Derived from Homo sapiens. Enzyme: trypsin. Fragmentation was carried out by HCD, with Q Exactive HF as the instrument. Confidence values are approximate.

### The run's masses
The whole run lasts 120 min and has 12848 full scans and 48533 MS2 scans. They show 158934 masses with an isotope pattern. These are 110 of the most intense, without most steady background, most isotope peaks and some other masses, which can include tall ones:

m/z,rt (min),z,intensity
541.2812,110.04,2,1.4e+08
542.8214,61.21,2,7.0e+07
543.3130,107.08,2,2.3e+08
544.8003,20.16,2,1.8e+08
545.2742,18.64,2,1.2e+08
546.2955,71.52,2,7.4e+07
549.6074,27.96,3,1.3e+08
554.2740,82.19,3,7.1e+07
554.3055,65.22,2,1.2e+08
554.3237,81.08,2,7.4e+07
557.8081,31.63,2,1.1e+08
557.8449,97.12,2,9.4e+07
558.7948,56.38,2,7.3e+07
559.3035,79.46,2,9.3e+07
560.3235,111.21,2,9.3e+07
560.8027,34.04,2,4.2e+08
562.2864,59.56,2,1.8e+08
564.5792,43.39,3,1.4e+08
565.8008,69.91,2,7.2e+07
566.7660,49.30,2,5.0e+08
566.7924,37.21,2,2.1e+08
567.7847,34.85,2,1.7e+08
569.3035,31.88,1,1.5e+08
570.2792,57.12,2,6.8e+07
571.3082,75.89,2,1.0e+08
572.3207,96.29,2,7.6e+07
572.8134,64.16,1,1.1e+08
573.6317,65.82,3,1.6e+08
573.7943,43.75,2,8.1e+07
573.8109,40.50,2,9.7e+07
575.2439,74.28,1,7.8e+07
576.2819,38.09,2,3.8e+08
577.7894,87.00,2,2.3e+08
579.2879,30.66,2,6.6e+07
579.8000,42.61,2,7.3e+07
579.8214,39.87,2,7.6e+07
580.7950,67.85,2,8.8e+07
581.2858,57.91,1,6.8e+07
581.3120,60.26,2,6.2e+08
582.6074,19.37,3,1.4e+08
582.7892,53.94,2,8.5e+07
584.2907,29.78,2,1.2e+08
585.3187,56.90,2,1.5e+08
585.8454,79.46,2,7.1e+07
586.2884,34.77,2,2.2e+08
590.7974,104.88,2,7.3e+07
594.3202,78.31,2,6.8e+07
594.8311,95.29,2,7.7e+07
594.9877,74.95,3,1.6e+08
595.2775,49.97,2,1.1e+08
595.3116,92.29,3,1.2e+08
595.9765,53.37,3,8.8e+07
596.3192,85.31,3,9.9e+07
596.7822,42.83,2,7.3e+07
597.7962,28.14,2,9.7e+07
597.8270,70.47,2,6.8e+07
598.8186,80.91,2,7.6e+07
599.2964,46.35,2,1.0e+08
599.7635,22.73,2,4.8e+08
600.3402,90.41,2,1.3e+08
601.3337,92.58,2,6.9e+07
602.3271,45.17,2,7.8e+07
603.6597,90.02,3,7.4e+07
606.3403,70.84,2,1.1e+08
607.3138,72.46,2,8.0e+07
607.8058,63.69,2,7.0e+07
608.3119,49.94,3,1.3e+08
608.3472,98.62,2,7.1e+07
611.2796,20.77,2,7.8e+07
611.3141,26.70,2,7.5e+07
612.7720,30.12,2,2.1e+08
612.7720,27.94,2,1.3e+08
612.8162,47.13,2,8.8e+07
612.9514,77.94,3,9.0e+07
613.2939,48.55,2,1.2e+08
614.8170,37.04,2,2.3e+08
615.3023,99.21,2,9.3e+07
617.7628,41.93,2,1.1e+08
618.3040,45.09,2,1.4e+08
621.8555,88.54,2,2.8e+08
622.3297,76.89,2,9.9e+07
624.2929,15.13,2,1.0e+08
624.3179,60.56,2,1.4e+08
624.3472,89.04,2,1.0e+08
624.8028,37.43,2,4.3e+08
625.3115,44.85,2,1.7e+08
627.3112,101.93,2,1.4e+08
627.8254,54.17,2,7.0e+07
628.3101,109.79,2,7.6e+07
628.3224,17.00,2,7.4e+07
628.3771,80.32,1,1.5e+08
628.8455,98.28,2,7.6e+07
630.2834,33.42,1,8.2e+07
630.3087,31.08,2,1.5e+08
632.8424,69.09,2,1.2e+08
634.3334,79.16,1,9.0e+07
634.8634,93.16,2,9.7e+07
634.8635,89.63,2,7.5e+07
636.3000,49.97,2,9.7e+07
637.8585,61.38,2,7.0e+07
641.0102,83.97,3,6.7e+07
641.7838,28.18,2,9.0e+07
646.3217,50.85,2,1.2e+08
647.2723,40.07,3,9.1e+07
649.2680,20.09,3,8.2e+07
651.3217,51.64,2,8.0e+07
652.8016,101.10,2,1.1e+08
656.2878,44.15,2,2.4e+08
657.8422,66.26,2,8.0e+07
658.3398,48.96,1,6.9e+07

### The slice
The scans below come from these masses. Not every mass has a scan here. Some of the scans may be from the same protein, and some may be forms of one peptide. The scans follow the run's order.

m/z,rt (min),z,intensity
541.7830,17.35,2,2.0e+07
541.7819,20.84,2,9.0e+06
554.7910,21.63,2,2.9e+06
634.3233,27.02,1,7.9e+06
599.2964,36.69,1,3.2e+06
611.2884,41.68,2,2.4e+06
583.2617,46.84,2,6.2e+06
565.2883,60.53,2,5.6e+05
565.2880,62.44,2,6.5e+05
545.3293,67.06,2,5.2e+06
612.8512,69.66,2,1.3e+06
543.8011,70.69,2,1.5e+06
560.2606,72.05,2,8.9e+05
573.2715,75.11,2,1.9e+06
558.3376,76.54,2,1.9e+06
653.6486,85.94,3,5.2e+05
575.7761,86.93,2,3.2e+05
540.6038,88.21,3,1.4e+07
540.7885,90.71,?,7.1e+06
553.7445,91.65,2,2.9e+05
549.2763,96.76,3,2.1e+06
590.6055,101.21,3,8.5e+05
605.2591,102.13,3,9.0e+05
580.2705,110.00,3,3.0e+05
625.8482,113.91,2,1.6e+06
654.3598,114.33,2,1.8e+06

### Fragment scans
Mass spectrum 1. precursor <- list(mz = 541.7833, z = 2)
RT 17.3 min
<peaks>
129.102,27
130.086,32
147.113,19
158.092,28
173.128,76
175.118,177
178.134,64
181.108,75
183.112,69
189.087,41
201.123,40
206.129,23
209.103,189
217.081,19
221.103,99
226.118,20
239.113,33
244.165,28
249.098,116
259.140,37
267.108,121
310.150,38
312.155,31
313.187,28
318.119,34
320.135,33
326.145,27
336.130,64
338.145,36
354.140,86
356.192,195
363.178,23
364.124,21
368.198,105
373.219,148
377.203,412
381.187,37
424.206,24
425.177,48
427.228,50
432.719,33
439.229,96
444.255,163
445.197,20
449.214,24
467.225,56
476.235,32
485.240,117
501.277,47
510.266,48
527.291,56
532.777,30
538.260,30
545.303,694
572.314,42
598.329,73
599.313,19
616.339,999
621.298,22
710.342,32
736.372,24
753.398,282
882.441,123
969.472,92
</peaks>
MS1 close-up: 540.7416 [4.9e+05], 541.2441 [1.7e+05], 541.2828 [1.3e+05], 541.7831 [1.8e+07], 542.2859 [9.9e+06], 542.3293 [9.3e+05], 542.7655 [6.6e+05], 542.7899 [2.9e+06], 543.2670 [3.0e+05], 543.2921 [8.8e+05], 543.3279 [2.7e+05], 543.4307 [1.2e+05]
Ion assignments:
  158.092 y1-NH3
  173.128 a2
  175.118 y1
  181.108 int. HA-CO
  183.112 b2-H2O
  189.087 int. SE-CO
  201.123 b2
  209.103 int. HA
  217.081 int. SE
  239.113 int. EH-CO
  249.098 int. EH-H2O
  259.140 y2-NH3
  267.108 int. EH
  310.150 int. HAT
  312.155 b3-H2O
  320.135 int. EHA-H2O
  336.130 int. SEH-H2O
  338.145 int. EHA
  354.140 int. SEH
  356.192 y3-NH3
  368.198 y7-H2O 2+
  373.219 y3
  377.203 y7 2+
  381.187 int. HATA
  425.177 int. SEHA
  427.228 y4-NH3
  432.719 y8-H2O 2+
  439.229 a4
  444.255 y4
  449.214 b4-H2O
  467.225 b4
  476.235 y9-H2O 2+
  485.240 y9 2+
  510.266 a5
  527.291 y5-H2O
  532.777 precursor-H2O 2+
  538.260 b5
  545.303 y5
  598.329 y6-H2O
  599.313 y6-NH3
  616.339 y6
  621.298 b6-H2O
  710.342 b7
  736.372 y7-NH3
  753.398 y7
  882.441 y8
  969.472 y9
Putative IDs: {"LSEHATAPTR": "99%"}
From: Deoxyuridine 5'-triphosphate nucleotidohydrolase, mitochondrial (DUT, P33316)

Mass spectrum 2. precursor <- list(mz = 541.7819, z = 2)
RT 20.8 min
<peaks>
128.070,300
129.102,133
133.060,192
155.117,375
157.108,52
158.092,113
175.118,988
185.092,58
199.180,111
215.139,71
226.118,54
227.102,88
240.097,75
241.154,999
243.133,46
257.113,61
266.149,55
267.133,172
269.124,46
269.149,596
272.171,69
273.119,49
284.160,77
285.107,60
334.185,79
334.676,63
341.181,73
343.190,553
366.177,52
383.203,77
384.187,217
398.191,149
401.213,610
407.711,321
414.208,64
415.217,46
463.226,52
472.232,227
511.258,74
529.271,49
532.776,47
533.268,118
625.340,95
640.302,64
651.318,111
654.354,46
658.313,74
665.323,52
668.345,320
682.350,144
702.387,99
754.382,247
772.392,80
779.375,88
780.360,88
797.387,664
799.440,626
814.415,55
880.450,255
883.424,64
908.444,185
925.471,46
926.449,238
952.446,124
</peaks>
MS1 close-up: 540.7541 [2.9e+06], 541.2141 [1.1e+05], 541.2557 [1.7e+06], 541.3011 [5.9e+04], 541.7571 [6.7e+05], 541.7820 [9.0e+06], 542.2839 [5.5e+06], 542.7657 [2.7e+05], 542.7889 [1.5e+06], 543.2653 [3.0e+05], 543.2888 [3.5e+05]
Ion assignments:
  157.108 y1-H2O
  158.092 y1-NH3
  175.118 y1
  227.102 int. PE
  241.154 a2
  269.149 b2
  334.185 y5-H2O 2+
  334.676 y5-NH3 2+
  343.190 y5 2+
  383.203 y3-H2O
  384.187 y3-NH3
  398.191 b3
  401.213 y3
  407.711 y6 2+
  414.208 int. EQR
  463.226 y7-H2O 2+
  472.232 y7 2+
  511.258 int. EQRP
  532.776 precursor-H2O 2+
  533.268 precursor-NH3 2+
  654.354 a5
  665.323 b5-NH3
  668.345 y5-NH3
  682.350 b5
  797.387 y6-NH3
  814.415 y6
  880.450 a7
  908.444 b7
Putative IDs: {"(+26.02)-LEEQRPER": "85%"}
From: Translationally-controlled tumor protein (TPT1, P13693) (or a close relative)

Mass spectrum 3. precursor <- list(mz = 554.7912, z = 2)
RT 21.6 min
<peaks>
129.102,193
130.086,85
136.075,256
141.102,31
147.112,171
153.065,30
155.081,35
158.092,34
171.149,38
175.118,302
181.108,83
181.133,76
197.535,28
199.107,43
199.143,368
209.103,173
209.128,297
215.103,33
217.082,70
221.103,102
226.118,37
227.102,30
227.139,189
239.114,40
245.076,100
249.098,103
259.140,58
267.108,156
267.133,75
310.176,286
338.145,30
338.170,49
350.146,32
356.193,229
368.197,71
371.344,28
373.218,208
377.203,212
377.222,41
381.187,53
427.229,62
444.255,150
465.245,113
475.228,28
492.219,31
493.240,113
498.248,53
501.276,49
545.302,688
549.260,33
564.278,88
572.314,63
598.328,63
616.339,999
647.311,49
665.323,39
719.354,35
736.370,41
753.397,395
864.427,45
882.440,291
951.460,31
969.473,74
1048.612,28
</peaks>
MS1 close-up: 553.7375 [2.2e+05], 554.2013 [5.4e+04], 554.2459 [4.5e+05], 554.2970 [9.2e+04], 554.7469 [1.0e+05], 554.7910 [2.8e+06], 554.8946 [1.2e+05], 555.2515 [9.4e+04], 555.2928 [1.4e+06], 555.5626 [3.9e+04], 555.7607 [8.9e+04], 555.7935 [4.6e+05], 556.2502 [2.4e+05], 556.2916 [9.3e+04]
Against scan 1, the neutral mass is about 26.02 Da heavier. Shared peaks include scan 1's y3, y4, y5, y6, y7, y7 2+, y8 and y9. Shifted by that mass: scan 1's b2 to 227.139, b4 to 493.240, b5 to 564.278.
Ion assignments:
  158.092 y1-NH3
  175.118 y1
  181.108 int. HA-CO
  199.107 int. PT
  199.143 a2
  209.103 int. HA
  209.128 b2-H2O
  217.082 int. SE
  227.139 b2
  239.114 int. EH-CO
  249.098 int. EH-H2O
  259.140 y2-NH3
  267.108 int. EH
  338.145 int. EHA
  338.170 b3-H2O
  356.193 y3-NH3
  368.197 y7-H2O 2+
  373.218 y3
  377.203 y7 2+
  381.187 int. HATA
  427.229 y4-NH3
  444.255 y4
  465.245 a4
  475.228 b4-H2O
  493.240 b4
  545.302 y5
  564.278 b5
  598.328 y6-H2O
  616.339 y6
  647.311 b6-H2O
  665.323 b6
  753.397 y7
  864.427 y8-H2O
  882.440 y8
  951.460 y9-H2O
  969.473 y9
Putative IDs: {"(+26.02)-LSEHATAPTR": "90%"}
From: Deoxyuridine 5'-triphosphate nucleotidohydrolase, mitochondrial (DUT, P33316)

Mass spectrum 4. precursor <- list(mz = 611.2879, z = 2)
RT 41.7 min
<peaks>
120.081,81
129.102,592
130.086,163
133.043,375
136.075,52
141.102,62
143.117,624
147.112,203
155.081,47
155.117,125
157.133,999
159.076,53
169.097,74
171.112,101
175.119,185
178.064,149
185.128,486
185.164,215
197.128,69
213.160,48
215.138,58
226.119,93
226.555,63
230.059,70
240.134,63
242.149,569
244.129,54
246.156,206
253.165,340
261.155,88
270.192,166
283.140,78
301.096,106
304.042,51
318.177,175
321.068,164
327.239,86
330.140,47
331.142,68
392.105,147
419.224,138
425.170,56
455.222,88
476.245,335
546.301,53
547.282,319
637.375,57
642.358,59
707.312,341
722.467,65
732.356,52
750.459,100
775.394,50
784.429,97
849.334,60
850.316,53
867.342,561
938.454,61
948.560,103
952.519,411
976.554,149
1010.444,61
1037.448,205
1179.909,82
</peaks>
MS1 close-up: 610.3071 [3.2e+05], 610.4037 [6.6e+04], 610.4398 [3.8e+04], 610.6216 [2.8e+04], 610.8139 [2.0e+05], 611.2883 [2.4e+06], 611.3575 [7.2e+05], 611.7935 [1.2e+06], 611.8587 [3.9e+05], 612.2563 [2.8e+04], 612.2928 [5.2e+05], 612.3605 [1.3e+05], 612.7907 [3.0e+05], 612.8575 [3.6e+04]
Ion assignments:
  129.102 y1-H2O
  130.086 y1-NH3
  133.043 Imm-C(cam)
  143.117 int. LG-CO
  147.112 y1
  157.133 a2
  159.076 int. GT
  171.112 int. LG
  185.128 b2
  242.149 b3
  244.129 y2-NH3
  261.155 y2
  318.177 y3
  321.068 int. C(+57.02)C(+57.02)
  330.140 int. GTGN
  331.142 int. GIC(+57.02)
  392.105 int. C(+57.02)C(+57.02)A
  419.224 y4
  425.170 y8-H2O 2+
  476.245 y5
  547.282 y6
  707.312 y7
  849.334 y8-H2O
  850.316 y8-NH3
  867.342 y8
  1037.448 y10
Putative IDs: {"ALGIC(+57.02)C(+57.02)AGTGNK": "99%"}
From: 26S proteasome non-ATPase regulatory subunit 1 (PSMD1, Q99460)

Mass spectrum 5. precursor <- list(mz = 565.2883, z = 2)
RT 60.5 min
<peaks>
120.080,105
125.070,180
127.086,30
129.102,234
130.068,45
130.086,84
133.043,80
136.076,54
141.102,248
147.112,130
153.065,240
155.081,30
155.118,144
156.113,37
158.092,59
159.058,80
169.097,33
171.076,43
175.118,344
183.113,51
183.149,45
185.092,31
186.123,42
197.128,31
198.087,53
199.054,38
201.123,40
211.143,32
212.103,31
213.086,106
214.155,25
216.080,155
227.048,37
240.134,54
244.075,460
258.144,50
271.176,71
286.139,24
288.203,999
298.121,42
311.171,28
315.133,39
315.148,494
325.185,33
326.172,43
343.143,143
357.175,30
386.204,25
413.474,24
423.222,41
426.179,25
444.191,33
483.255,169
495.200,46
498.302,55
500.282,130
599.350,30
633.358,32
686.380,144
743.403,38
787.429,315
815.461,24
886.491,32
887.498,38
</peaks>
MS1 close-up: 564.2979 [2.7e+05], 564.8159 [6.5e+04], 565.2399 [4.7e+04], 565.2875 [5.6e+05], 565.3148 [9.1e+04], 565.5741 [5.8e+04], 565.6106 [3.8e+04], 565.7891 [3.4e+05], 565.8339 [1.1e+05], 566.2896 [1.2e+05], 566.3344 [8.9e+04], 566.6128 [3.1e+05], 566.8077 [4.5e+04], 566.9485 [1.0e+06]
Ion assignments:
  133.043 Imm-C(cam)
  158.092 y1-NH3
  159.058 a1
  175.118 y1
  183.113 int. VT-H2O
  185.092 int. PD-CO
  197.128 int. VP
  201.123 int. VT
  213.086 int. PD
  216.080 a2
  240.134 int. GVT-H2O
  244.075 b2
  258.144 int. GVT
  271.176 y2-NH3
  288.203 y2
  315.148 a3
  326.172 int. PDI
  343.143 b3
  386.204 y3-NH3
  426.179 b4-H2O
  444.191 b4
  483.255 y4-NH3
  500.282 y4
  599.350 y5
  686.380 y6
  787.429 y7
  886.491 y8
Putative IDs: {"(+26.02)-C(+57.02)GVTSVPDIR": "85%"}
From: Integrin-linked kinase-associated serine/threonine phosphatase 2C (ILKAP, Q9H0C8)

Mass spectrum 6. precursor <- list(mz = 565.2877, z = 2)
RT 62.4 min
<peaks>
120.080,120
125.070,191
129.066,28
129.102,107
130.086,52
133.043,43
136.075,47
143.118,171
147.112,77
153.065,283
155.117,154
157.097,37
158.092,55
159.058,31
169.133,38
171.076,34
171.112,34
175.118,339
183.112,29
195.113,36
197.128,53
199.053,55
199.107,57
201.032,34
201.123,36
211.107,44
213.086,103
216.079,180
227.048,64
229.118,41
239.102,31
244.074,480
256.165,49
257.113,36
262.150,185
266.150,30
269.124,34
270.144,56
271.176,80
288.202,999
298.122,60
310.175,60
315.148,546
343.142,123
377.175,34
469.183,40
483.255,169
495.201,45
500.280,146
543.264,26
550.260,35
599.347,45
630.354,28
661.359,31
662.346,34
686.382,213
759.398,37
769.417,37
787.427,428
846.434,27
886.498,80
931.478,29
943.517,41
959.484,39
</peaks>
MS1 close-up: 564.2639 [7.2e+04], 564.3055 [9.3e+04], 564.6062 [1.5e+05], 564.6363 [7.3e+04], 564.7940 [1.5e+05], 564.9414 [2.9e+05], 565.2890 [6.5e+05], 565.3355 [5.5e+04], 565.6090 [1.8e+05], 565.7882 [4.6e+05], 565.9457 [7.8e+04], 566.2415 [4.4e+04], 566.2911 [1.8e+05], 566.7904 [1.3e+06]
Same precursor as scan 5, but 2 min later. The peaks in common include that scan's b3, y1, y2, y4, y5, y6, y7 and y8.
Ion assignments:
  129.102 int. GV-CO
  133.043 Imm-C(cam)
  157.097 int. GV
  158.092 y1-NH3
  159.058 a1
  169.133 int. VP-CO
  175.118 y1
  183.112 int. VT-H2O
  197.128 int. VP
  201.123 int. VT
  213.086 int. PD
  216.079 a2
  229.118 int. DI
  244.074 b2
  271.176 y2-NH3
  288.202 y2
  315.148 a3
  343.142 b3
  483.255 y4-NH3
  500.280 y4
  599.347 y5
  686.382 y6
  769.417 y7-H2O
  787.427 y7
  886.498 y8
  943.517 y9
Putative IDs: {"(+26.02)-C(+57.02)GVTSVPDIR": "90%"}
From: Integrin-linked kinase-associated serine/threonine phosphatase 2C (ILKAP, Q9H0C8)

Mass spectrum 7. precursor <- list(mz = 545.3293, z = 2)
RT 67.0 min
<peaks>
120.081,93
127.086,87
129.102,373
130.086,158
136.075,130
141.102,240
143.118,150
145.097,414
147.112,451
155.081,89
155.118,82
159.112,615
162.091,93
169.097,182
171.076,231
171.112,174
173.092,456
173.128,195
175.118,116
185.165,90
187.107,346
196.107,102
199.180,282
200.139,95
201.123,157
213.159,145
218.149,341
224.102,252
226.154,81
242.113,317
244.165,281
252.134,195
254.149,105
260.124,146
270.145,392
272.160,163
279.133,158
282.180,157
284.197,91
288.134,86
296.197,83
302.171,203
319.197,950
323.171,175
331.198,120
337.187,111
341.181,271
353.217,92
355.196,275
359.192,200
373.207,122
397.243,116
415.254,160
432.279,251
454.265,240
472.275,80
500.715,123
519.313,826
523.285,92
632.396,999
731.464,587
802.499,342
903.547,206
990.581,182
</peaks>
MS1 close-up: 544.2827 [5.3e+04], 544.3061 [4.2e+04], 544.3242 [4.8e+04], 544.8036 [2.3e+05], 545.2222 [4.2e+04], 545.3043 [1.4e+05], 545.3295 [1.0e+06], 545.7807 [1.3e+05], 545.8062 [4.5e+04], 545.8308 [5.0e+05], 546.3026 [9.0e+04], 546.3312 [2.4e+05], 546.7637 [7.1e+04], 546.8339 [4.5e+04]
Ion assignments:
  129.102 y1-H2O
  130.086 y1-NH3
  143.118 int. AV-CO
  145.097 int. TA-CO
  147.112 y1
  155.081 int. TA-H2O
  159.112 a2
  169.097 b2-H2O
  171.112 int. AV
  173.092 int. TA
  185.165 int. VL-CO
  187.107 b2
  200.139 y2-H2O
  201.123 y2-NH3
  213.159 int. VL
  218.149 y2
  242.113 int. STA-H2O
  254.149 int. TAV-H2O
  260.124 int. STA
  270.145 b3-H2O
  272.160 int. TAV
  284.197 int. AVL
  302.171 y3-NH3
  319.197 y3
  331.198 a4
  341.181 b4-H2O
  359.192 b4
  373.207 int. SITA
  415.254 y4-NH3
  432.279 y4
  519.313 y5
  632.396 y6
  731.464 y7
  802.499 y8
  903.547 y9
  990.581 y10
Putative IDs: {"VSTAVLSITAK": "99%"}
From: 26S proteasome non-ATPase regulatory subunit 1 (PSMD1, Q99460)

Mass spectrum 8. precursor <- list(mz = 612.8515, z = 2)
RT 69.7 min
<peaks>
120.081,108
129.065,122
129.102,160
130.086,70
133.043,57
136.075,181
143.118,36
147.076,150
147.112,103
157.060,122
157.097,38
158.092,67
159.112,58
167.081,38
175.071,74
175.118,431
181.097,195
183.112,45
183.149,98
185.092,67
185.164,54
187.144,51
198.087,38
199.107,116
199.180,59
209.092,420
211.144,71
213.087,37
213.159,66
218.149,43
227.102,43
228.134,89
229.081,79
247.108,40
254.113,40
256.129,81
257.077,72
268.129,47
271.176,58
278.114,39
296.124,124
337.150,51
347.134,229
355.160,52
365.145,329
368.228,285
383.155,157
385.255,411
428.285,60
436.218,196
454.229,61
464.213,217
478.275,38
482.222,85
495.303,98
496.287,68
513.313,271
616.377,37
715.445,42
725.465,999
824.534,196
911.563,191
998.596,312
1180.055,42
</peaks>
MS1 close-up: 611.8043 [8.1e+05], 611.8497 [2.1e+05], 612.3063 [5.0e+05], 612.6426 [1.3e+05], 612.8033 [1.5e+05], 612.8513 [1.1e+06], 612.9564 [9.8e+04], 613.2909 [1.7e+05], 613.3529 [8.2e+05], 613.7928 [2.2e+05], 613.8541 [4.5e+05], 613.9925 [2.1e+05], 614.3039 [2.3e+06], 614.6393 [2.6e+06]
Ion assignments:
  147.076 int. SS-CO
  157.060 int. SS-H2O
  157.097 int. PS-CO
  158.092 y1-NH3
  167.081 int. PS-H2O
  175.071 int. SS
  175.118 y1
  183.149 int. PL-CO
  185.092 int. PS
  185.164 int. VL-CO
  199.107 a2
  209.092 b2-H2O
  211.144 int. PL
  213.159 int. VL
  227.102 b2
  228.134 int. VQ
  271.176 y2-NH3
  296.124 b3-H2O
  368.228 y3-NH3
  383.155 b4-H2O
  385.255 y3
  482.222 b5-H2O
  495.303 y4-H2O
  496.287 y4-NH3
  513.313 y4
  725.465 y6
  824.534 y7
  911.563 y8
  998.596 y9
Putative IDs: {"EPSSVLVQPLR": "99%"}
From: La-related protein 4 (LARP4, Q71RC2)

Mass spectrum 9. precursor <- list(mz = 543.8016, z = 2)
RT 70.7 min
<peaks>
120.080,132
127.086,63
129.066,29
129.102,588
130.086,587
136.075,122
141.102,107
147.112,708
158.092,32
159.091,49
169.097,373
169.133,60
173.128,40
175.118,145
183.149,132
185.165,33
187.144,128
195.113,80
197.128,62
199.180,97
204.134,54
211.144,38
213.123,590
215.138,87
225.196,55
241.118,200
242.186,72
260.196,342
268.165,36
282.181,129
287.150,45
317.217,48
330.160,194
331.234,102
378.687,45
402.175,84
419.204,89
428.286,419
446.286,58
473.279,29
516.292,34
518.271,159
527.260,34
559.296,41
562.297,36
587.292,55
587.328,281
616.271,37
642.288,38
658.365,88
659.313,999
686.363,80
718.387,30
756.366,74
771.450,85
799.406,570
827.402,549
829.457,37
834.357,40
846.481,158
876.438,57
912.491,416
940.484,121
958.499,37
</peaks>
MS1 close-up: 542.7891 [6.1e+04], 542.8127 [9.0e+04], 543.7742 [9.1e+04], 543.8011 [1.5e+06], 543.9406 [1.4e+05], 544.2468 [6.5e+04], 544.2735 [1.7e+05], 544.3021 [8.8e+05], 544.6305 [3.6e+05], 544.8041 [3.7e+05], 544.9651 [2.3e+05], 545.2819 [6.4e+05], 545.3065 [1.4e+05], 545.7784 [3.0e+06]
Ion assignments:
  120.080 Imm-F
  129.102 y1-H2O
  130.086 y1-NH3
  141.102 int. PA-CO
  147.112 y1
  169.097 int. PA
  213.123 a2
  241.118 b2
  242.186 y2-H2O
  260.196 y2
  282.181 int. PAL
  330.160 b5 2+
  331.234 y3
  378.687 b6 2+
  419.204 int. FRD
  428.286 y4
  473.279 y8 2+
  518.271 int. VFRD
  527.260 b4-NH3
  642.288 b5-NH3
  659.313 b5
  756.366 b6
  799.406 a7
  827.402 b7
  829.457 y7-NH3
  846.481 y7
  912.491 a8
  940.484 b8
Putative IDs: {"(+26.02)-DVFRDPALK": "85%"}
From: Large ribosomal subunit protein eL27 (RPL27, P61353)

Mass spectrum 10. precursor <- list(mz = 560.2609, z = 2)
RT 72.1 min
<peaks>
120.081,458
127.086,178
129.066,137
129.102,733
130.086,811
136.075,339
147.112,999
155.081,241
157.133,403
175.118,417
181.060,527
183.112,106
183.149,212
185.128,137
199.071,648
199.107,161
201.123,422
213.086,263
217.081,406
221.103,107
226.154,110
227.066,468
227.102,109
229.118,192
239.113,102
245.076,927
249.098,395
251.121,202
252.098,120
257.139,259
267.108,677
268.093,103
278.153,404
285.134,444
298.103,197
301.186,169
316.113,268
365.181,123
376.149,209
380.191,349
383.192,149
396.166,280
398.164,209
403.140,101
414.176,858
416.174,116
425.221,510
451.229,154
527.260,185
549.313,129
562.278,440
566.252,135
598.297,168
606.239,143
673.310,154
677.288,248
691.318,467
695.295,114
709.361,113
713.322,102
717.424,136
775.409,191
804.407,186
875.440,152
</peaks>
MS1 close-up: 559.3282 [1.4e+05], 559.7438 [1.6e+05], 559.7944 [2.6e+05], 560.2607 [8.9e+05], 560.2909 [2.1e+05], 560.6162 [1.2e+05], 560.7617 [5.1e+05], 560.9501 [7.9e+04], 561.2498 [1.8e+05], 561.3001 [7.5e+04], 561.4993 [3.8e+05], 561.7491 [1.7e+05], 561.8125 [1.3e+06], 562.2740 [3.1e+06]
Ion assignments:
  120.081 Imm-F
  129.102 y1-H2O
  130.086 y1-NH3
  147.112 y1
  217.081 a2
  227.066 b2-H2O
  245.076 b2
  278.153 y2
  298.103 b3-H2O
  316.113 b3
  380.191 int. IEH
  396.166 int. EHF-H2O
  414.176 int. EHF
  416.174 int. HFM
  425.221 y3
  451.229 int. AIEH
  527.260 int. IEHF
  562.278 y4
  673.310 y5-H2O
  677.288 b6-H2O
  691.318 y5
  695.295 b6
  804.407 y6
  875.440 y7
Putative IDs: {"EDAIEHFMK": "99%"}
From: Poly [ADP-ribose] polymerase 1 (PARP1, P09874)

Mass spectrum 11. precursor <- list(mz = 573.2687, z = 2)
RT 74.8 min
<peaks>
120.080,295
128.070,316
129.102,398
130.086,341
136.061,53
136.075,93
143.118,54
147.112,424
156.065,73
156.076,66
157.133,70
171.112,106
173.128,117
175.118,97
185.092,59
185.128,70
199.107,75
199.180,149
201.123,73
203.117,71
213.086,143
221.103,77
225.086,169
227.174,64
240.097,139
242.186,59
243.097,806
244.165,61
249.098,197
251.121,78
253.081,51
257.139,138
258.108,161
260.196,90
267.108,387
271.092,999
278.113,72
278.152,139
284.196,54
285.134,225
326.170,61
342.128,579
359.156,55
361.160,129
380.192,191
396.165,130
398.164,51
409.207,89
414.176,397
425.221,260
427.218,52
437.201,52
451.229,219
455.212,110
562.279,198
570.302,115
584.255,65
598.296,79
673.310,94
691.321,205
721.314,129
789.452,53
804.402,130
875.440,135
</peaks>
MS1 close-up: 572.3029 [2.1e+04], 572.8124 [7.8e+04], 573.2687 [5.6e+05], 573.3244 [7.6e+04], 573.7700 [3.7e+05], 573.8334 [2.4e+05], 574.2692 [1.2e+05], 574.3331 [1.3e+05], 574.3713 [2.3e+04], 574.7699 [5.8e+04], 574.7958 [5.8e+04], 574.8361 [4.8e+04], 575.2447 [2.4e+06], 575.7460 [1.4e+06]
Compared with scan 10, this peptide measures about 26.02 Da heavier. Recurring here: scan 10's y1, y2, y3, y4, y5, y6 and y7. Moved by the same mass: scan 10's b2 to 271.092, b3 to 342.128, b6 to 721.314.
Ion assignments:
  120.080 Imm-F
  128.070 a1
  129.102 y1-H2O
  130.086 y1-NH3
  147.112 y1
  156.065 b1
  157.133 int. AI-CO
  185.128 int. AI
  243.097 a2
  249.098 int. EH-H2O
  253.081 b2-H2O
  257.139 int. HF-CO
  267.108 int. EH
  271.092 b2
  278.152 y2
  285.134 int. HF
  342.128 b3
  361.160 b6 2+
  380.192 int. IEH
  396.165 int. EHF-H2O
  414.176 int. EHF
  425.221 y3
  427.218 a4
  437.201 b4-H2O
  451.229 int. AIEH
  455.212 b4
  562.279 y4
  584.255 b5
  673.310 y5-H2O
  691.321 y5
  721.314 b6
  804.402 y6
  875.440 y7
Putative IDs: {"(+26.02)-EDAIEHFMK": "90%"}
From: Poly [ADP-ribose] polymerase 1 (PARP1, P09874)

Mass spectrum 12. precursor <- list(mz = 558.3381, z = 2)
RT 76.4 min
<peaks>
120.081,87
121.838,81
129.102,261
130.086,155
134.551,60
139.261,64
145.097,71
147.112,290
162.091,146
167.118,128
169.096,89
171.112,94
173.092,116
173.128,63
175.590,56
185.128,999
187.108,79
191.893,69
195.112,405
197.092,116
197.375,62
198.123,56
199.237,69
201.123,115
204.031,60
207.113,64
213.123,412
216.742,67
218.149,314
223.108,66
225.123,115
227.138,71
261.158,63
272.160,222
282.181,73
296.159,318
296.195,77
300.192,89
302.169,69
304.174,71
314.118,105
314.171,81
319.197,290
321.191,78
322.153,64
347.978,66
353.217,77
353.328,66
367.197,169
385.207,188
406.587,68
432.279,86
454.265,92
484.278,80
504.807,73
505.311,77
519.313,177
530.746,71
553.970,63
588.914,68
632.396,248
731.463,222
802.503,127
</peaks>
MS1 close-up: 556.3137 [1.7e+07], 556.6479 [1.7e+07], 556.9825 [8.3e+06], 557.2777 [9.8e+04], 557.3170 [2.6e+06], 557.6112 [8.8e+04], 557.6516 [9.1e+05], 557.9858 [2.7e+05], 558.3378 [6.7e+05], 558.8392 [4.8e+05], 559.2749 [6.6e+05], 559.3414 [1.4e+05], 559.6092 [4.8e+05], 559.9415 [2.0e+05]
Against scan 7, the neutral mass is about 26.02 Da heavier. Shared peaks include scan 7's y1, y2, y3, y4, y5, y6, y7 and y8. Moved by the same mass: that scan's b2 to 213.123, b4 to 385.207.
Ion assignments:
  129.102 y1-H2O
  130.086 y1-NH3
  145.097 int. TA-CO
  147.112 y1
  171.112 int. AV
  173.092 int. TA
  185.128 a2
  195.112 b2-H2O
  201.123 y2-NH3
  213.123 b2
  218.149 y2
  272.160 int. TAV
  282.181 int. VLS-H2O
  296.159 b3-H2O
  300.192 int. VLS
  302.169 y3-NH3
  314.171 b3
  319.197 y3
  367.197 b4-H2O
  385.207 b4
  432.279 y4
  484.278 b5
  519.313 y5
  632.396 y6
  731.463 y7
  802.503 y8
Putative IDs: {"(+26.02)-VSTAVLSITAK": "90%"}
From: 26S proteasome non-ATPase regulatory subunit 1 (PSMD1, Q99460)

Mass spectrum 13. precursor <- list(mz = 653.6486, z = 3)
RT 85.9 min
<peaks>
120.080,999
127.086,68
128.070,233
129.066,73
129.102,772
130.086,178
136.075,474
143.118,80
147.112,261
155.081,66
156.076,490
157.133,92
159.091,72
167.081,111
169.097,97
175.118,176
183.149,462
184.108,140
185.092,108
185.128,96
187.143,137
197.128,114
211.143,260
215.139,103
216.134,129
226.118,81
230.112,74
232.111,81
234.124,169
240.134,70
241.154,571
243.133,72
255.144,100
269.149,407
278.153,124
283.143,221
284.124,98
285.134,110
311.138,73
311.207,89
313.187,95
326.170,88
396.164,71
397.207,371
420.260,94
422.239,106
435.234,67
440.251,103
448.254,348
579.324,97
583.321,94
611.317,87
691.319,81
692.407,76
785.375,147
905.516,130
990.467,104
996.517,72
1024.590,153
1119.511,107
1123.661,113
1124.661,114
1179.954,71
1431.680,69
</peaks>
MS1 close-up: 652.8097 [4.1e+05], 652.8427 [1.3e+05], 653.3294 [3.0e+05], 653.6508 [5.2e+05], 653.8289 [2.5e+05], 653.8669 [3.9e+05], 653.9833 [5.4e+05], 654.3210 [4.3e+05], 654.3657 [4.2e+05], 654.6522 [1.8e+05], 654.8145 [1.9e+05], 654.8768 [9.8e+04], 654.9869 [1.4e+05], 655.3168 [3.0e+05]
Compared with scan 11, the neutral mass is about 813.40 Da heavier. Recurring here: scan 11's y1, y2 and y5.
Ion assignments:
  120.080 Imm-F
  129.102 y1-H2O
  130.086 y1-NH3
  147.112 y1
  241.154 a2
  269.149 b2
  278.153 y2
  313.187 int. PSK
  397.207 b3
  691.319 y5
  990.467 y8
  1119.511 y9
  1431.680 y12
Putative IDs: {"(+26.02)-LEQMPSKEDAIEHFMK": "85%"}
From: Poly [ADP-ribose] polymerase 1 (PARP1, P09874)

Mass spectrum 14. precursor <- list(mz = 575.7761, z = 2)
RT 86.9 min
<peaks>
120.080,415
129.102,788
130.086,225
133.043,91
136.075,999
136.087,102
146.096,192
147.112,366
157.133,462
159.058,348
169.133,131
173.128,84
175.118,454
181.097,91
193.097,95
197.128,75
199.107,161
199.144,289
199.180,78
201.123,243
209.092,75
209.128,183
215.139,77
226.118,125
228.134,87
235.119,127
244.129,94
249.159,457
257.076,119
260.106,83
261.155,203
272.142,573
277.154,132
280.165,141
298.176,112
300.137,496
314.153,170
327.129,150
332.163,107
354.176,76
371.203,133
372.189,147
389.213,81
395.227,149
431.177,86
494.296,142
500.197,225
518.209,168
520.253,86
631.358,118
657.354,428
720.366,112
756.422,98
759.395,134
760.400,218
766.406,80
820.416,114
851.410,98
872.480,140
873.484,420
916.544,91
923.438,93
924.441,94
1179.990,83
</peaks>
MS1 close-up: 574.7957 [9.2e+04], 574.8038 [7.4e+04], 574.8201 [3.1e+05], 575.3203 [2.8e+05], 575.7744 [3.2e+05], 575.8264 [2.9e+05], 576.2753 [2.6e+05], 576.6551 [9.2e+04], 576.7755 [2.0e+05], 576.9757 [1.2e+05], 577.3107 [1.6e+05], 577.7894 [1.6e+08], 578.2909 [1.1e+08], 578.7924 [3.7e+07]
Ion assignments:
  129.102 y1-H2O
  130.086 y1-NH3
  133.043 Imm-C(cam)
  147.112 y1
  244.129 y2-NH3
  261.155 y2
  272.142 a2
  300.137 b2
  314.153 int. MSL-H2O
  332.163 int. MSL
  371.203 y3-H2O
  372.189 y3-NH3
  389.213 y3
  431.177 b3
  500.197 b4-H2O
  518.209 b4
  520.253 y4
  720.366 y6
  851.410 y7
Putative IDs: {"(+26.02)-LC(+57.02)MSLMQNK": "90%"}
From: 26S proteasome non-ATPase regulatory subunit 1 (PSMD1, Q99460)

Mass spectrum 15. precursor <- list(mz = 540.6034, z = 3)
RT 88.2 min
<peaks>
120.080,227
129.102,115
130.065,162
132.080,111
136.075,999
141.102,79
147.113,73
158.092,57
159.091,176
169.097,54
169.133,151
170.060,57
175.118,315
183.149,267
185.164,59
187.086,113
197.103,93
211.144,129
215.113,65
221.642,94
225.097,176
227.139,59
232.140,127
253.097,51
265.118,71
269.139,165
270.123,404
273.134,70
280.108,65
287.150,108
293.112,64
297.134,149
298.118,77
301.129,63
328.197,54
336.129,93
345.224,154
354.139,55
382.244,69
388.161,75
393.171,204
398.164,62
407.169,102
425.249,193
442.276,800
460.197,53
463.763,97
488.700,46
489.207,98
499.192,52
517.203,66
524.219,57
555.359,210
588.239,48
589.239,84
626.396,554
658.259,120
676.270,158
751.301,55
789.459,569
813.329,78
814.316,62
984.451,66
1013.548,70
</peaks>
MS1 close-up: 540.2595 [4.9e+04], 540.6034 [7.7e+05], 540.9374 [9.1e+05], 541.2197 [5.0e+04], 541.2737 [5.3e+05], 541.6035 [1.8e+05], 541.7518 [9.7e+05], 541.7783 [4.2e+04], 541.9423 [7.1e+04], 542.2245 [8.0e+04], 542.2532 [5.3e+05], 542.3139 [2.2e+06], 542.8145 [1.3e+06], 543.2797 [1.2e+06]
Ion assignments:
  136.075 Imm-Y
  158.092 y1-NH3
  159.091 Imm-W
  175.118 y1
  183.149 int. LP-CO
  197.103 int. SH-CO
  211.144 int. LP
  215.113 y2-NH3
  221.642 y4 2+
  225.097 int. SH
  232.140 y2
  265.118 int. YE-CO
  273.134 int. HY-CO
  287.150 a2
  293.112 int. YE
  297.134 b2-H2O
  298.118 b2-NH3
  301.129 int. HY
  328.197 y3-NH3
  336.129 int. ESH-H2O
  345.224 y3
  354.139 int. ESH
  388.161 int. SHY
  407.169 b6-H2O 2+
  425.249 y4-NH3
  442.276 y4
  460.197 b3-H2O
  463.763 y8 2+
  488.700 b7-H2O 2+
  517.203 int. YESH
  524.219 b8-H2O 2+
  555.359 y5
  589.239 b4-H2O
  626.396 y6
  676.270 b5-H2O
  789.459 y7
  813.329 b6-H2O
  814.316 b6-NH3
  1013.548 y9
Putative IDs: {"QWYESHYALPLGR": "99%"}
From: Small ribosomal subunit protein eS8 (RPS8, P62241)

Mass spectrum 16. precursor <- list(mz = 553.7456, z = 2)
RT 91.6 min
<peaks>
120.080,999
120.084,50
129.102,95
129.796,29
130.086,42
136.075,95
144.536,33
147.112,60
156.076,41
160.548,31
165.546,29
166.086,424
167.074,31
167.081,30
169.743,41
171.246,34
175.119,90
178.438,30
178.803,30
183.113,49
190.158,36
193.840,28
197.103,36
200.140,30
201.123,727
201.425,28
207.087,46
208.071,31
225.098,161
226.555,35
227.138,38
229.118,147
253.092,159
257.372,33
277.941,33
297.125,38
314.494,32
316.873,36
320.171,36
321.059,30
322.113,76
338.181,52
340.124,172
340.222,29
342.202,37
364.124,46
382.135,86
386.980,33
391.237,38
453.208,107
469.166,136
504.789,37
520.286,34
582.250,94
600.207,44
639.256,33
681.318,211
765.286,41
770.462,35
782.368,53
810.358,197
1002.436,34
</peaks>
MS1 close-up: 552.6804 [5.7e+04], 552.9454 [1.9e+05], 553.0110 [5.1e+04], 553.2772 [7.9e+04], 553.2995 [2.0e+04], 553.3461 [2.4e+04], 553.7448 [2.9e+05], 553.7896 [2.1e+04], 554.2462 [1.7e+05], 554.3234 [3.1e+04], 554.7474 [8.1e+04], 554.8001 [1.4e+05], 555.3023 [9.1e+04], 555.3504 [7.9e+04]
Ion assignments:
  120.080 Imm-F
  166.086 y1
  197.103 int. SH-CO
  201.123 a2
  207.087 int. SH-H2O
  225.098 int. SH
  229.118 b2
  253.092 int. HD
  297.125 y2
  320.171 int. ISH-H2O
  322.113 int. SHD-H2O
  338.181 int. ISH
  340.124 int. SHD
  342.202 b3
  364.124 int. HDE-H2O
  382.135 int. HDE
  453.208 int. ISHD
  469.166 int. SHDE
  681.318 b6
  765.286 y6
  782.368 a7
  810.358 b7
Putative IDs: {"DLISHDEMF": "95%"}
From: Translationally-controlled tumor protein (TPT1, P13693)

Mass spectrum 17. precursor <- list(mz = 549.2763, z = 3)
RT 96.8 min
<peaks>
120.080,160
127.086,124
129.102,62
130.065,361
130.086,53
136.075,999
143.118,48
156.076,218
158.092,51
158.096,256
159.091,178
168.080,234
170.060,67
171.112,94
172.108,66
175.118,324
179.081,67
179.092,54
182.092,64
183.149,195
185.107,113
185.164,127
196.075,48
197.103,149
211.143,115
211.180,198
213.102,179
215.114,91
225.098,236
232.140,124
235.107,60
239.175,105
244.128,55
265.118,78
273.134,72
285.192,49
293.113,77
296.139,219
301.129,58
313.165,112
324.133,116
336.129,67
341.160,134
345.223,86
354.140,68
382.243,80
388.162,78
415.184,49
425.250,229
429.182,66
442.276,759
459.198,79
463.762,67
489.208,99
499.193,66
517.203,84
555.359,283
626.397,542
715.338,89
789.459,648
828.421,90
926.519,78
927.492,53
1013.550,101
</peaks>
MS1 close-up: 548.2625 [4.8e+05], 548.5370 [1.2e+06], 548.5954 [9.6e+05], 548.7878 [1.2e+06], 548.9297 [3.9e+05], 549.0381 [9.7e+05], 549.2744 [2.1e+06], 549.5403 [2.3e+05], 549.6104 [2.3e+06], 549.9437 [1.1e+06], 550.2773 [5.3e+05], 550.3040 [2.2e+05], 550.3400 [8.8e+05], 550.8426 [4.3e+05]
Against scan 15, the neutral mass is about 26.02 Da heavier. Recurring here: scan 15's y2, y3, y4, y5, y6, y7, y8 2+ and y9.
Ion assignments:
  127.086 a1
  136.075 Imm-Y
  143.118 int. LG-CO
  158.092 y1-NH3
  159.091 Imm-W
  171.112 int. LG
  175.118 y1
  183.149 int. LP-CO
  197.103 int. SH-CO
  211.143 int. LP
  215.114 y2-NH3
  225.098 int. SH
  232.140 y2
  235.107 int. YA
  265.118 int. YE-CO
  273.134 int. HY-CO
  293.113 int. YE
  301.129 int. HY
  313.165 a2
  324.133 b2-NH3
  336.129 int. ESH-H2O
  341.160 b2
  345.223 y3
  354.140 int. ESH
  388.162 int. SHY
  425.250 y4-NH3
  429.182 b6 2+
  442.276 y4
  459.198 int. SHYA
  463.762 y8 2+
  517.203 int. YESH
  555.359 y5
  626.397 y6
  789.459 y7
  926.519 y8
  1013.550 y9
Putative IDs: {"(+26.02)-QWYESHYALPLGR": "90%"}
From: Small ribosomal subunit protein eS8 (RPS8, P62241)

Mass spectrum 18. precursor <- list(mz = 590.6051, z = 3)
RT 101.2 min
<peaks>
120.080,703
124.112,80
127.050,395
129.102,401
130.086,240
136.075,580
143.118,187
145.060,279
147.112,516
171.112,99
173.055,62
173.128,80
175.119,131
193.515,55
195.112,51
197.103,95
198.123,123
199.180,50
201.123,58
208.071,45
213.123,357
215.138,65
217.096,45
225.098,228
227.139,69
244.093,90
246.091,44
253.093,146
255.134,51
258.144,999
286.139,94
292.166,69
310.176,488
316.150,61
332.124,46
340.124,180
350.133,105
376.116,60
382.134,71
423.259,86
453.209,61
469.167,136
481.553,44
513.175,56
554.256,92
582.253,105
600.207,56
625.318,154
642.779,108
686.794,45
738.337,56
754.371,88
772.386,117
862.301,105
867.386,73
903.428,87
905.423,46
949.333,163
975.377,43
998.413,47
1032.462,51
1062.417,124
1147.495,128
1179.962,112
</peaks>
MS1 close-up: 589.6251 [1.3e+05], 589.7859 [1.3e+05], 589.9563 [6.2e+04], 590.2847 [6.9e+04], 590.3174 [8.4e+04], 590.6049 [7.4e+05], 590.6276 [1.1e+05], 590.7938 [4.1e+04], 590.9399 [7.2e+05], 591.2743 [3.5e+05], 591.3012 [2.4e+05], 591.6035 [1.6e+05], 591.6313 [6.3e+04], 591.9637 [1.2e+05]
Ion assignments:
  120.080 Imm-F
  129.102 y1-H2O
  130.086 y1-NH3
  136.075 Imm-Y
  145.060 a1
  147.112 y1
  173.055 b1
  173.128 int. IS-CO
  197.103 int. SH-CO
  201.123 int. IS
  225.098 int. SH
  253.093 int. HD
  258.144 a2
  286.139 b2
  292.166 y2-H2O
  310.176 y2
  316.150 int. SDI
  332.124 int. FSD-H2O
  340.124 int. SHD
  350.133 int. FSD
  376.116 int. DEM
  382.134 int. HDE
  423.259 y3
  453.209 int. ISHD
  469.167 int. SHDE
  513.175 int. HDEM
  625.318 y5
  642.779 y10 2+
  738.337 b6
  754.371 y6-H2O
  772.386 y6
  867.386 b7
  903.428 y7
  998.413 b8
  1032.462 y8
  1147.495 y9
Putative IDs: {"(+57.02)-DLISHDEMFSDIYK": "90%"}
From: Translationally-controlled tumor protein (TPT1, P13693)

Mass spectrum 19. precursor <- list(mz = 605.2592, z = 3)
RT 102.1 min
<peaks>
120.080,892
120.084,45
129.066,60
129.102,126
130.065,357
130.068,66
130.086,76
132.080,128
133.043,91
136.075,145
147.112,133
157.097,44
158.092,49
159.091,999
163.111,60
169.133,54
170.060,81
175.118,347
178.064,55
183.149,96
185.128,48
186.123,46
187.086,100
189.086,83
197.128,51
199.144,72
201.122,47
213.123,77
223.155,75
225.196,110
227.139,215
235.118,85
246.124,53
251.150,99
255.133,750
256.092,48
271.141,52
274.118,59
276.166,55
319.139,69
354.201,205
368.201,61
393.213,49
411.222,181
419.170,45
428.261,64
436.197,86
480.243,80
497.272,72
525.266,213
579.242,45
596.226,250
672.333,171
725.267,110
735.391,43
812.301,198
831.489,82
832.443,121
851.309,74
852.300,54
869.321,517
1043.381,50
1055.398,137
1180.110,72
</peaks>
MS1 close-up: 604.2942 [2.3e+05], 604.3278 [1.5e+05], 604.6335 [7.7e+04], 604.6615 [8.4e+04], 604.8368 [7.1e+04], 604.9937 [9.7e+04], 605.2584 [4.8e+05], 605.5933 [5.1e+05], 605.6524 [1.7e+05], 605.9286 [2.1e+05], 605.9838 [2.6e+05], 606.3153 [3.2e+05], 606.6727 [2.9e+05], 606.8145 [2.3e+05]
Ion assignments:
  120.080 Imm-F
  129.102 int. VG-CO
  133.043 Imm-C(cam)
  157.097 int. VG
  158.092 y1-NH3
  159.091 Imm-W
  175.118 y1
  227.139 a2
  246.124 int. SW-CO
  255.133 b2
  271.141 int. VGN
  274.118 int. SW
  276.166 y2
  319.139 int. GNF
  354.201 b3
  393.213 b4-H2O
  411.222 b4
  419.170 y3-NH3
  436.197 y3
  497.272 a5
  525.266 b5
  596.226 y4
  672.333 b6
  725.267 y5
  812.301 y6
  851.309 y7-H2O
  852.300 y7-NH3
  869.321 y7
  1055.398 y8
Putative IDs: {"(+26.02)-LDVGNFSWGSEC(+57.02)C(+57.02)TR": "90%"}
From: Small ribosomal subunit protein eS8 (RPS8, P62241)

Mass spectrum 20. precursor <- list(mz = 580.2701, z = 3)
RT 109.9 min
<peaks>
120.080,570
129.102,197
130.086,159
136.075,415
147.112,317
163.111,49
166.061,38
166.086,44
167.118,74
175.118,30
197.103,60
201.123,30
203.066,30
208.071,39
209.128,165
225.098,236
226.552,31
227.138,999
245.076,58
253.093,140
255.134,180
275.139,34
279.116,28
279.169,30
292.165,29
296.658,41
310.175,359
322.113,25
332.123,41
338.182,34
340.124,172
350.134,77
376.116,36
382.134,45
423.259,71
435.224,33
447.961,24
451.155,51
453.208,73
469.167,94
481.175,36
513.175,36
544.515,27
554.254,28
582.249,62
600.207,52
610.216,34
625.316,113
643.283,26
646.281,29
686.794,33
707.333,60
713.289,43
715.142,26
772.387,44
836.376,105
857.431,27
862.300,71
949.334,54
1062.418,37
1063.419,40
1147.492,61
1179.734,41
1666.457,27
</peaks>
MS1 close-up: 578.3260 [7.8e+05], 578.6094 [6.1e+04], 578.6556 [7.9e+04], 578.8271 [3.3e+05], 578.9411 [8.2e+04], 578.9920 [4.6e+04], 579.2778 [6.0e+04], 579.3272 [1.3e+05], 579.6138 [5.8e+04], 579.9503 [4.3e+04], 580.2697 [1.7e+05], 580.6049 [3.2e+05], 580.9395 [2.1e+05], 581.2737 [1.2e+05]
Compared with scan 18, this peptide measures about 31.01 Da lighter. The peaks in common include scan 18's y1, y2, y3, y5, y6 and y9. Shifted by that mass: that scan's b2 to 255.134, b6 to 707.333, b7 to 836.376.
Ion assignments:
  120.080 Imm-F
  129.102 y1-H2O
  130.086 y1-NH3
  136.075 Imm-Y
  147.112 y1
  197.103 int. SH-CO
  201.123 int. IS
  203.066 int. SD
  225.098 int. SH
  227.138 a2
  245.076 int. DE
  253.093 int. HD
  255.134 b2
  279.116 int. MF
  292.165 y2-H2O
  296.658 b5 2+
  310.175 y2
  322.113 int. SHD-H2O
  332.123 int. FSD-H2O
  338.182 int. ISH
  340.124 int. SHD
  350.134 int. FSD
  376.116 int. DEM
  382.134 int. HDE
  423.259 y3
  453.208 int. ISHD
  469.167 int. SHDE
  481.175 int. MFSD
  513.175 int. HDEM
  625.316 y5
  707.333 b6
  772.387 y6
  836.376 b7
  1147.492 y9
Putative IDs: {"(+26.02)-DLISHDEMFSDIYK": "85%"}
From: Translationally-controlled tumor protein (TPT1, P13693)

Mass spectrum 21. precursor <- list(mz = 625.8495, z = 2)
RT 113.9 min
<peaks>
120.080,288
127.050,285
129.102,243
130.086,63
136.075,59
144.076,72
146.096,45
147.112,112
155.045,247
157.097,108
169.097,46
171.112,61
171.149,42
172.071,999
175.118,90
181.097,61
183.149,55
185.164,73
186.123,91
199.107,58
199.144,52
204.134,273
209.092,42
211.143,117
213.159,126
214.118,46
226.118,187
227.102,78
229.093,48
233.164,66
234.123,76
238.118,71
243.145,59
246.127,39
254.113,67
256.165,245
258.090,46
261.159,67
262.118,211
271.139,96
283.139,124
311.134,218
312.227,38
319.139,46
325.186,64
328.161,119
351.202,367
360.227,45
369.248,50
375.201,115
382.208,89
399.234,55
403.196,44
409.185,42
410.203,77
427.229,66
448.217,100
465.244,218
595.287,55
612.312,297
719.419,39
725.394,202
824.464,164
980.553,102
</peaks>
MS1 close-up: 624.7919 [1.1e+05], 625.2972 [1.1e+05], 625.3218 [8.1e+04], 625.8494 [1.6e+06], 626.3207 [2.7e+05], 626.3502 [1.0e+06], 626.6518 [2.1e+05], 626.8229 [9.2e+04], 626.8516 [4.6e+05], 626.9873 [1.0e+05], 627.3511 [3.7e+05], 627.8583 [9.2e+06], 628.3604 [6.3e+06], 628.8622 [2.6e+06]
Ion assignments:
  120.080 Imm-F
  129.102 y1-H2O
  130.086 y1-NH3
  144.076 a2
  147.112 y1
  155.045 b2-NH3
  157.097 int. VG
  171.149 int. VV-CO
  172.071 b2
  185.164 int. VL-CO
  186.123 y2-H2O
  199.144 int. VV
  204.134 y2
  213.159 int. VL
  214.118 int. NV
  233.164 int. LF-CO
  234.123 int. FN-CO
  243.145 a3
  254.113 b3-NH3
  256.165 int. VGV
  261.159 int. LF
  262.118 int. FN
  271.139 b3
  311.134 b4-NH3
  312.227 int. VVL
  319.139 int. NFG
  328.161 b4
  351.202 y3
  360.227 int. VLF
  369.248 int. GVVL
  375.201 int. LFN
  399.234 a5
  409.185 int. FNF
  410.203 b5-NH3
  427.229 b5
  448.217 y4-NH3
  465.244 y4
  595.287 y5-NH3
  612.312 y5
  725.394 y6
  824.464 y7
  980.553 y9
Putative IDs: {"GNVGVVLFNFGK": "99%"}
From: Deoxyuridine 5'-triphosphate nucleotidohydrolase, mitochondrial (DUT, P33316)

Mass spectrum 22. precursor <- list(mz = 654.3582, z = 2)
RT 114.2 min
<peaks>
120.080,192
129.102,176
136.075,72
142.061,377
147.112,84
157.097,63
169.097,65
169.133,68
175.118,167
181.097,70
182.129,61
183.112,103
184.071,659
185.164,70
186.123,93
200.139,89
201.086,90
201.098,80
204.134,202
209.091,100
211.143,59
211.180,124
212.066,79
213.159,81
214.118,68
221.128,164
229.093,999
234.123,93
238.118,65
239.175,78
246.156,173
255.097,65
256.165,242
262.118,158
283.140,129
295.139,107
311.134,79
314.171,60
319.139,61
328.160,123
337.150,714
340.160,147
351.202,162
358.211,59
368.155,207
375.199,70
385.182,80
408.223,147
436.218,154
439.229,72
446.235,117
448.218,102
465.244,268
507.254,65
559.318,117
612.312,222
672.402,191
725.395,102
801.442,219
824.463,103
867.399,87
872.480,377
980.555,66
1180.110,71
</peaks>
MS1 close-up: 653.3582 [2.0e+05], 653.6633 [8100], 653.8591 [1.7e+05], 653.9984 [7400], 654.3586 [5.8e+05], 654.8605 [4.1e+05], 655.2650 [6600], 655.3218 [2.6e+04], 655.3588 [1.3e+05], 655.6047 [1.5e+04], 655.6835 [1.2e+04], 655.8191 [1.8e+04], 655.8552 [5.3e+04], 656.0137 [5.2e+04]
Against scan 21, the neutral mass is about 57.02 Da heavier. Shared peaks include scan 21's y1, y2, y3, y4, y5, y6, y7 and y9. Shifted by that mass: that scan's b2 to 229.093, b3 to 328.160, b4 to 385.182.
Ion assignments:
  120.080 Imm-F
  129.102 y1-H2O
  147.112 y1
  186.123 y2-H2O
  201.098 a2
  204.134 y2
  212.066 b2-NH3
  229.093 b2
  256.165 int. VGV
  311.134 b3-NH3
  319.139 int. NFG
  328.160 b3
  351.202 y3
  368.155 b4-NH3
  375.199 int. LFN
  385.182 b4
  448.218 y4-NH3
  465.244 y4
  612.312 y5
  725.395 y6
  824.463 y7
  980.555 y9
Putative IDs: {"(+57.02)-GNVGVVLFNFGK": "60%"}
From: Deoxyuridine 5'-triphosphate nucleotidohydrolase, mitochondrial (DUT, P33316), if the peptide is right

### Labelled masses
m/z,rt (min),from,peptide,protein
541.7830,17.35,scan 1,LSEHATAPTR,DUT
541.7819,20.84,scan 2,(+26.02)-LEEQRPER,TPT1 (or a close relative)
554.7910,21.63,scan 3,(+26.02)-LSEHATAPTR,DUT
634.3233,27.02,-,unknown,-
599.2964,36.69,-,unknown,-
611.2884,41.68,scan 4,ALGIC(+57.02)C(+57.02)AGTGNK,PSMD1
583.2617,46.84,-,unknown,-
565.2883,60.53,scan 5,(+26.02)-C(+57.02)GVTSVPDIR,ILKAP
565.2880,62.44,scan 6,(+26.02)-C(+57.02)GVTSVPDIR,ILKAP
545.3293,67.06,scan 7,VSTAVLSITAK,PSMD1
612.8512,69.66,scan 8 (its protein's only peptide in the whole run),EPSSVLVQPLR,LARP4 (rests on one peptide)
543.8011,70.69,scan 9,(+26.02)-DVFRDPALK,RPL27
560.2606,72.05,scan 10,EDAIEHFMK,PARP1
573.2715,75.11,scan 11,(+26.02)-EDAIEHFMK,PARP1
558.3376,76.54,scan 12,(+26.02)-VSTAVLSITAK,PSMD1
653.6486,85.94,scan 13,(+26.02)-LEQMPSKEDAIEHFMK,PARP1
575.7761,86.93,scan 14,(+26.02)-LC(+57.02)MSLMQNK,PSMD1
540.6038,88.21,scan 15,QWYESHYALPLGR,RPS8
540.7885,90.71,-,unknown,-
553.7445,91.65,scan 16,DLISHDEMF,TPT1
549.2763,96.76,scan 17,(+26.02)-QWYESHYALPLGR,RPS8
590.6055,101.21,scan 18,(+57.02)-DLISHDEMFSDIYK,TPT1
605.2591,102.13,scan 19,(+26.02)-LDVGNFSWGSEC(+57.02)C(+57.02)TR,RPS8
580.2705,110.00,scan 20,(+26.02)-DLISHDEMFSDIYK,TPT1
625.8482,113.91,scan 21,GNVGVVLFNFGK,DUT
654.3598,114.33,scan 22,(+57.02)-GNVGVVLFNFGK (uncertain),"DUT, if the peptide is right"

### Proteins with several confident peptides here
- Scans 1, 3 and 21: 2 peptides of Deoxyuridine 5'-triphosphate nucleotidohydrolase, mitochondrial (DUT, P33316). These scans cover residues 119-128 and 195-206 of its 252 residues. Scan 22 may belong here too.
- Scans 2, 16, 18 and 20: 3 peptides of Translationally-controlled tumor protein (TPT1, P13693). These scans cover residues 6-19 and 103-110 of its 172 residues. 1 of the peptides could also come from a close relative.
- Scans 4, 7, 12 and 14: 3 peptides of 26S proteasome non-ATPase regulatory subunit 1 (PSMD1, Q99460). These scans cover residues 183-191, 655-666 and 828-838 of its 953 residues.
- Scans 10, 11 and 13: 2 peptides of Poly [ADP-ribose] polymerase 1 (PARP1, P09874). These scans cover residues 601-616 of its 1014 residues.
- Scans 15, 17 and 19: 2 peptides of Small ribosomal subunit protein eS8 (RPS8, P62241). These scans cover residues 60-74 and 111-123 of its 208 residues.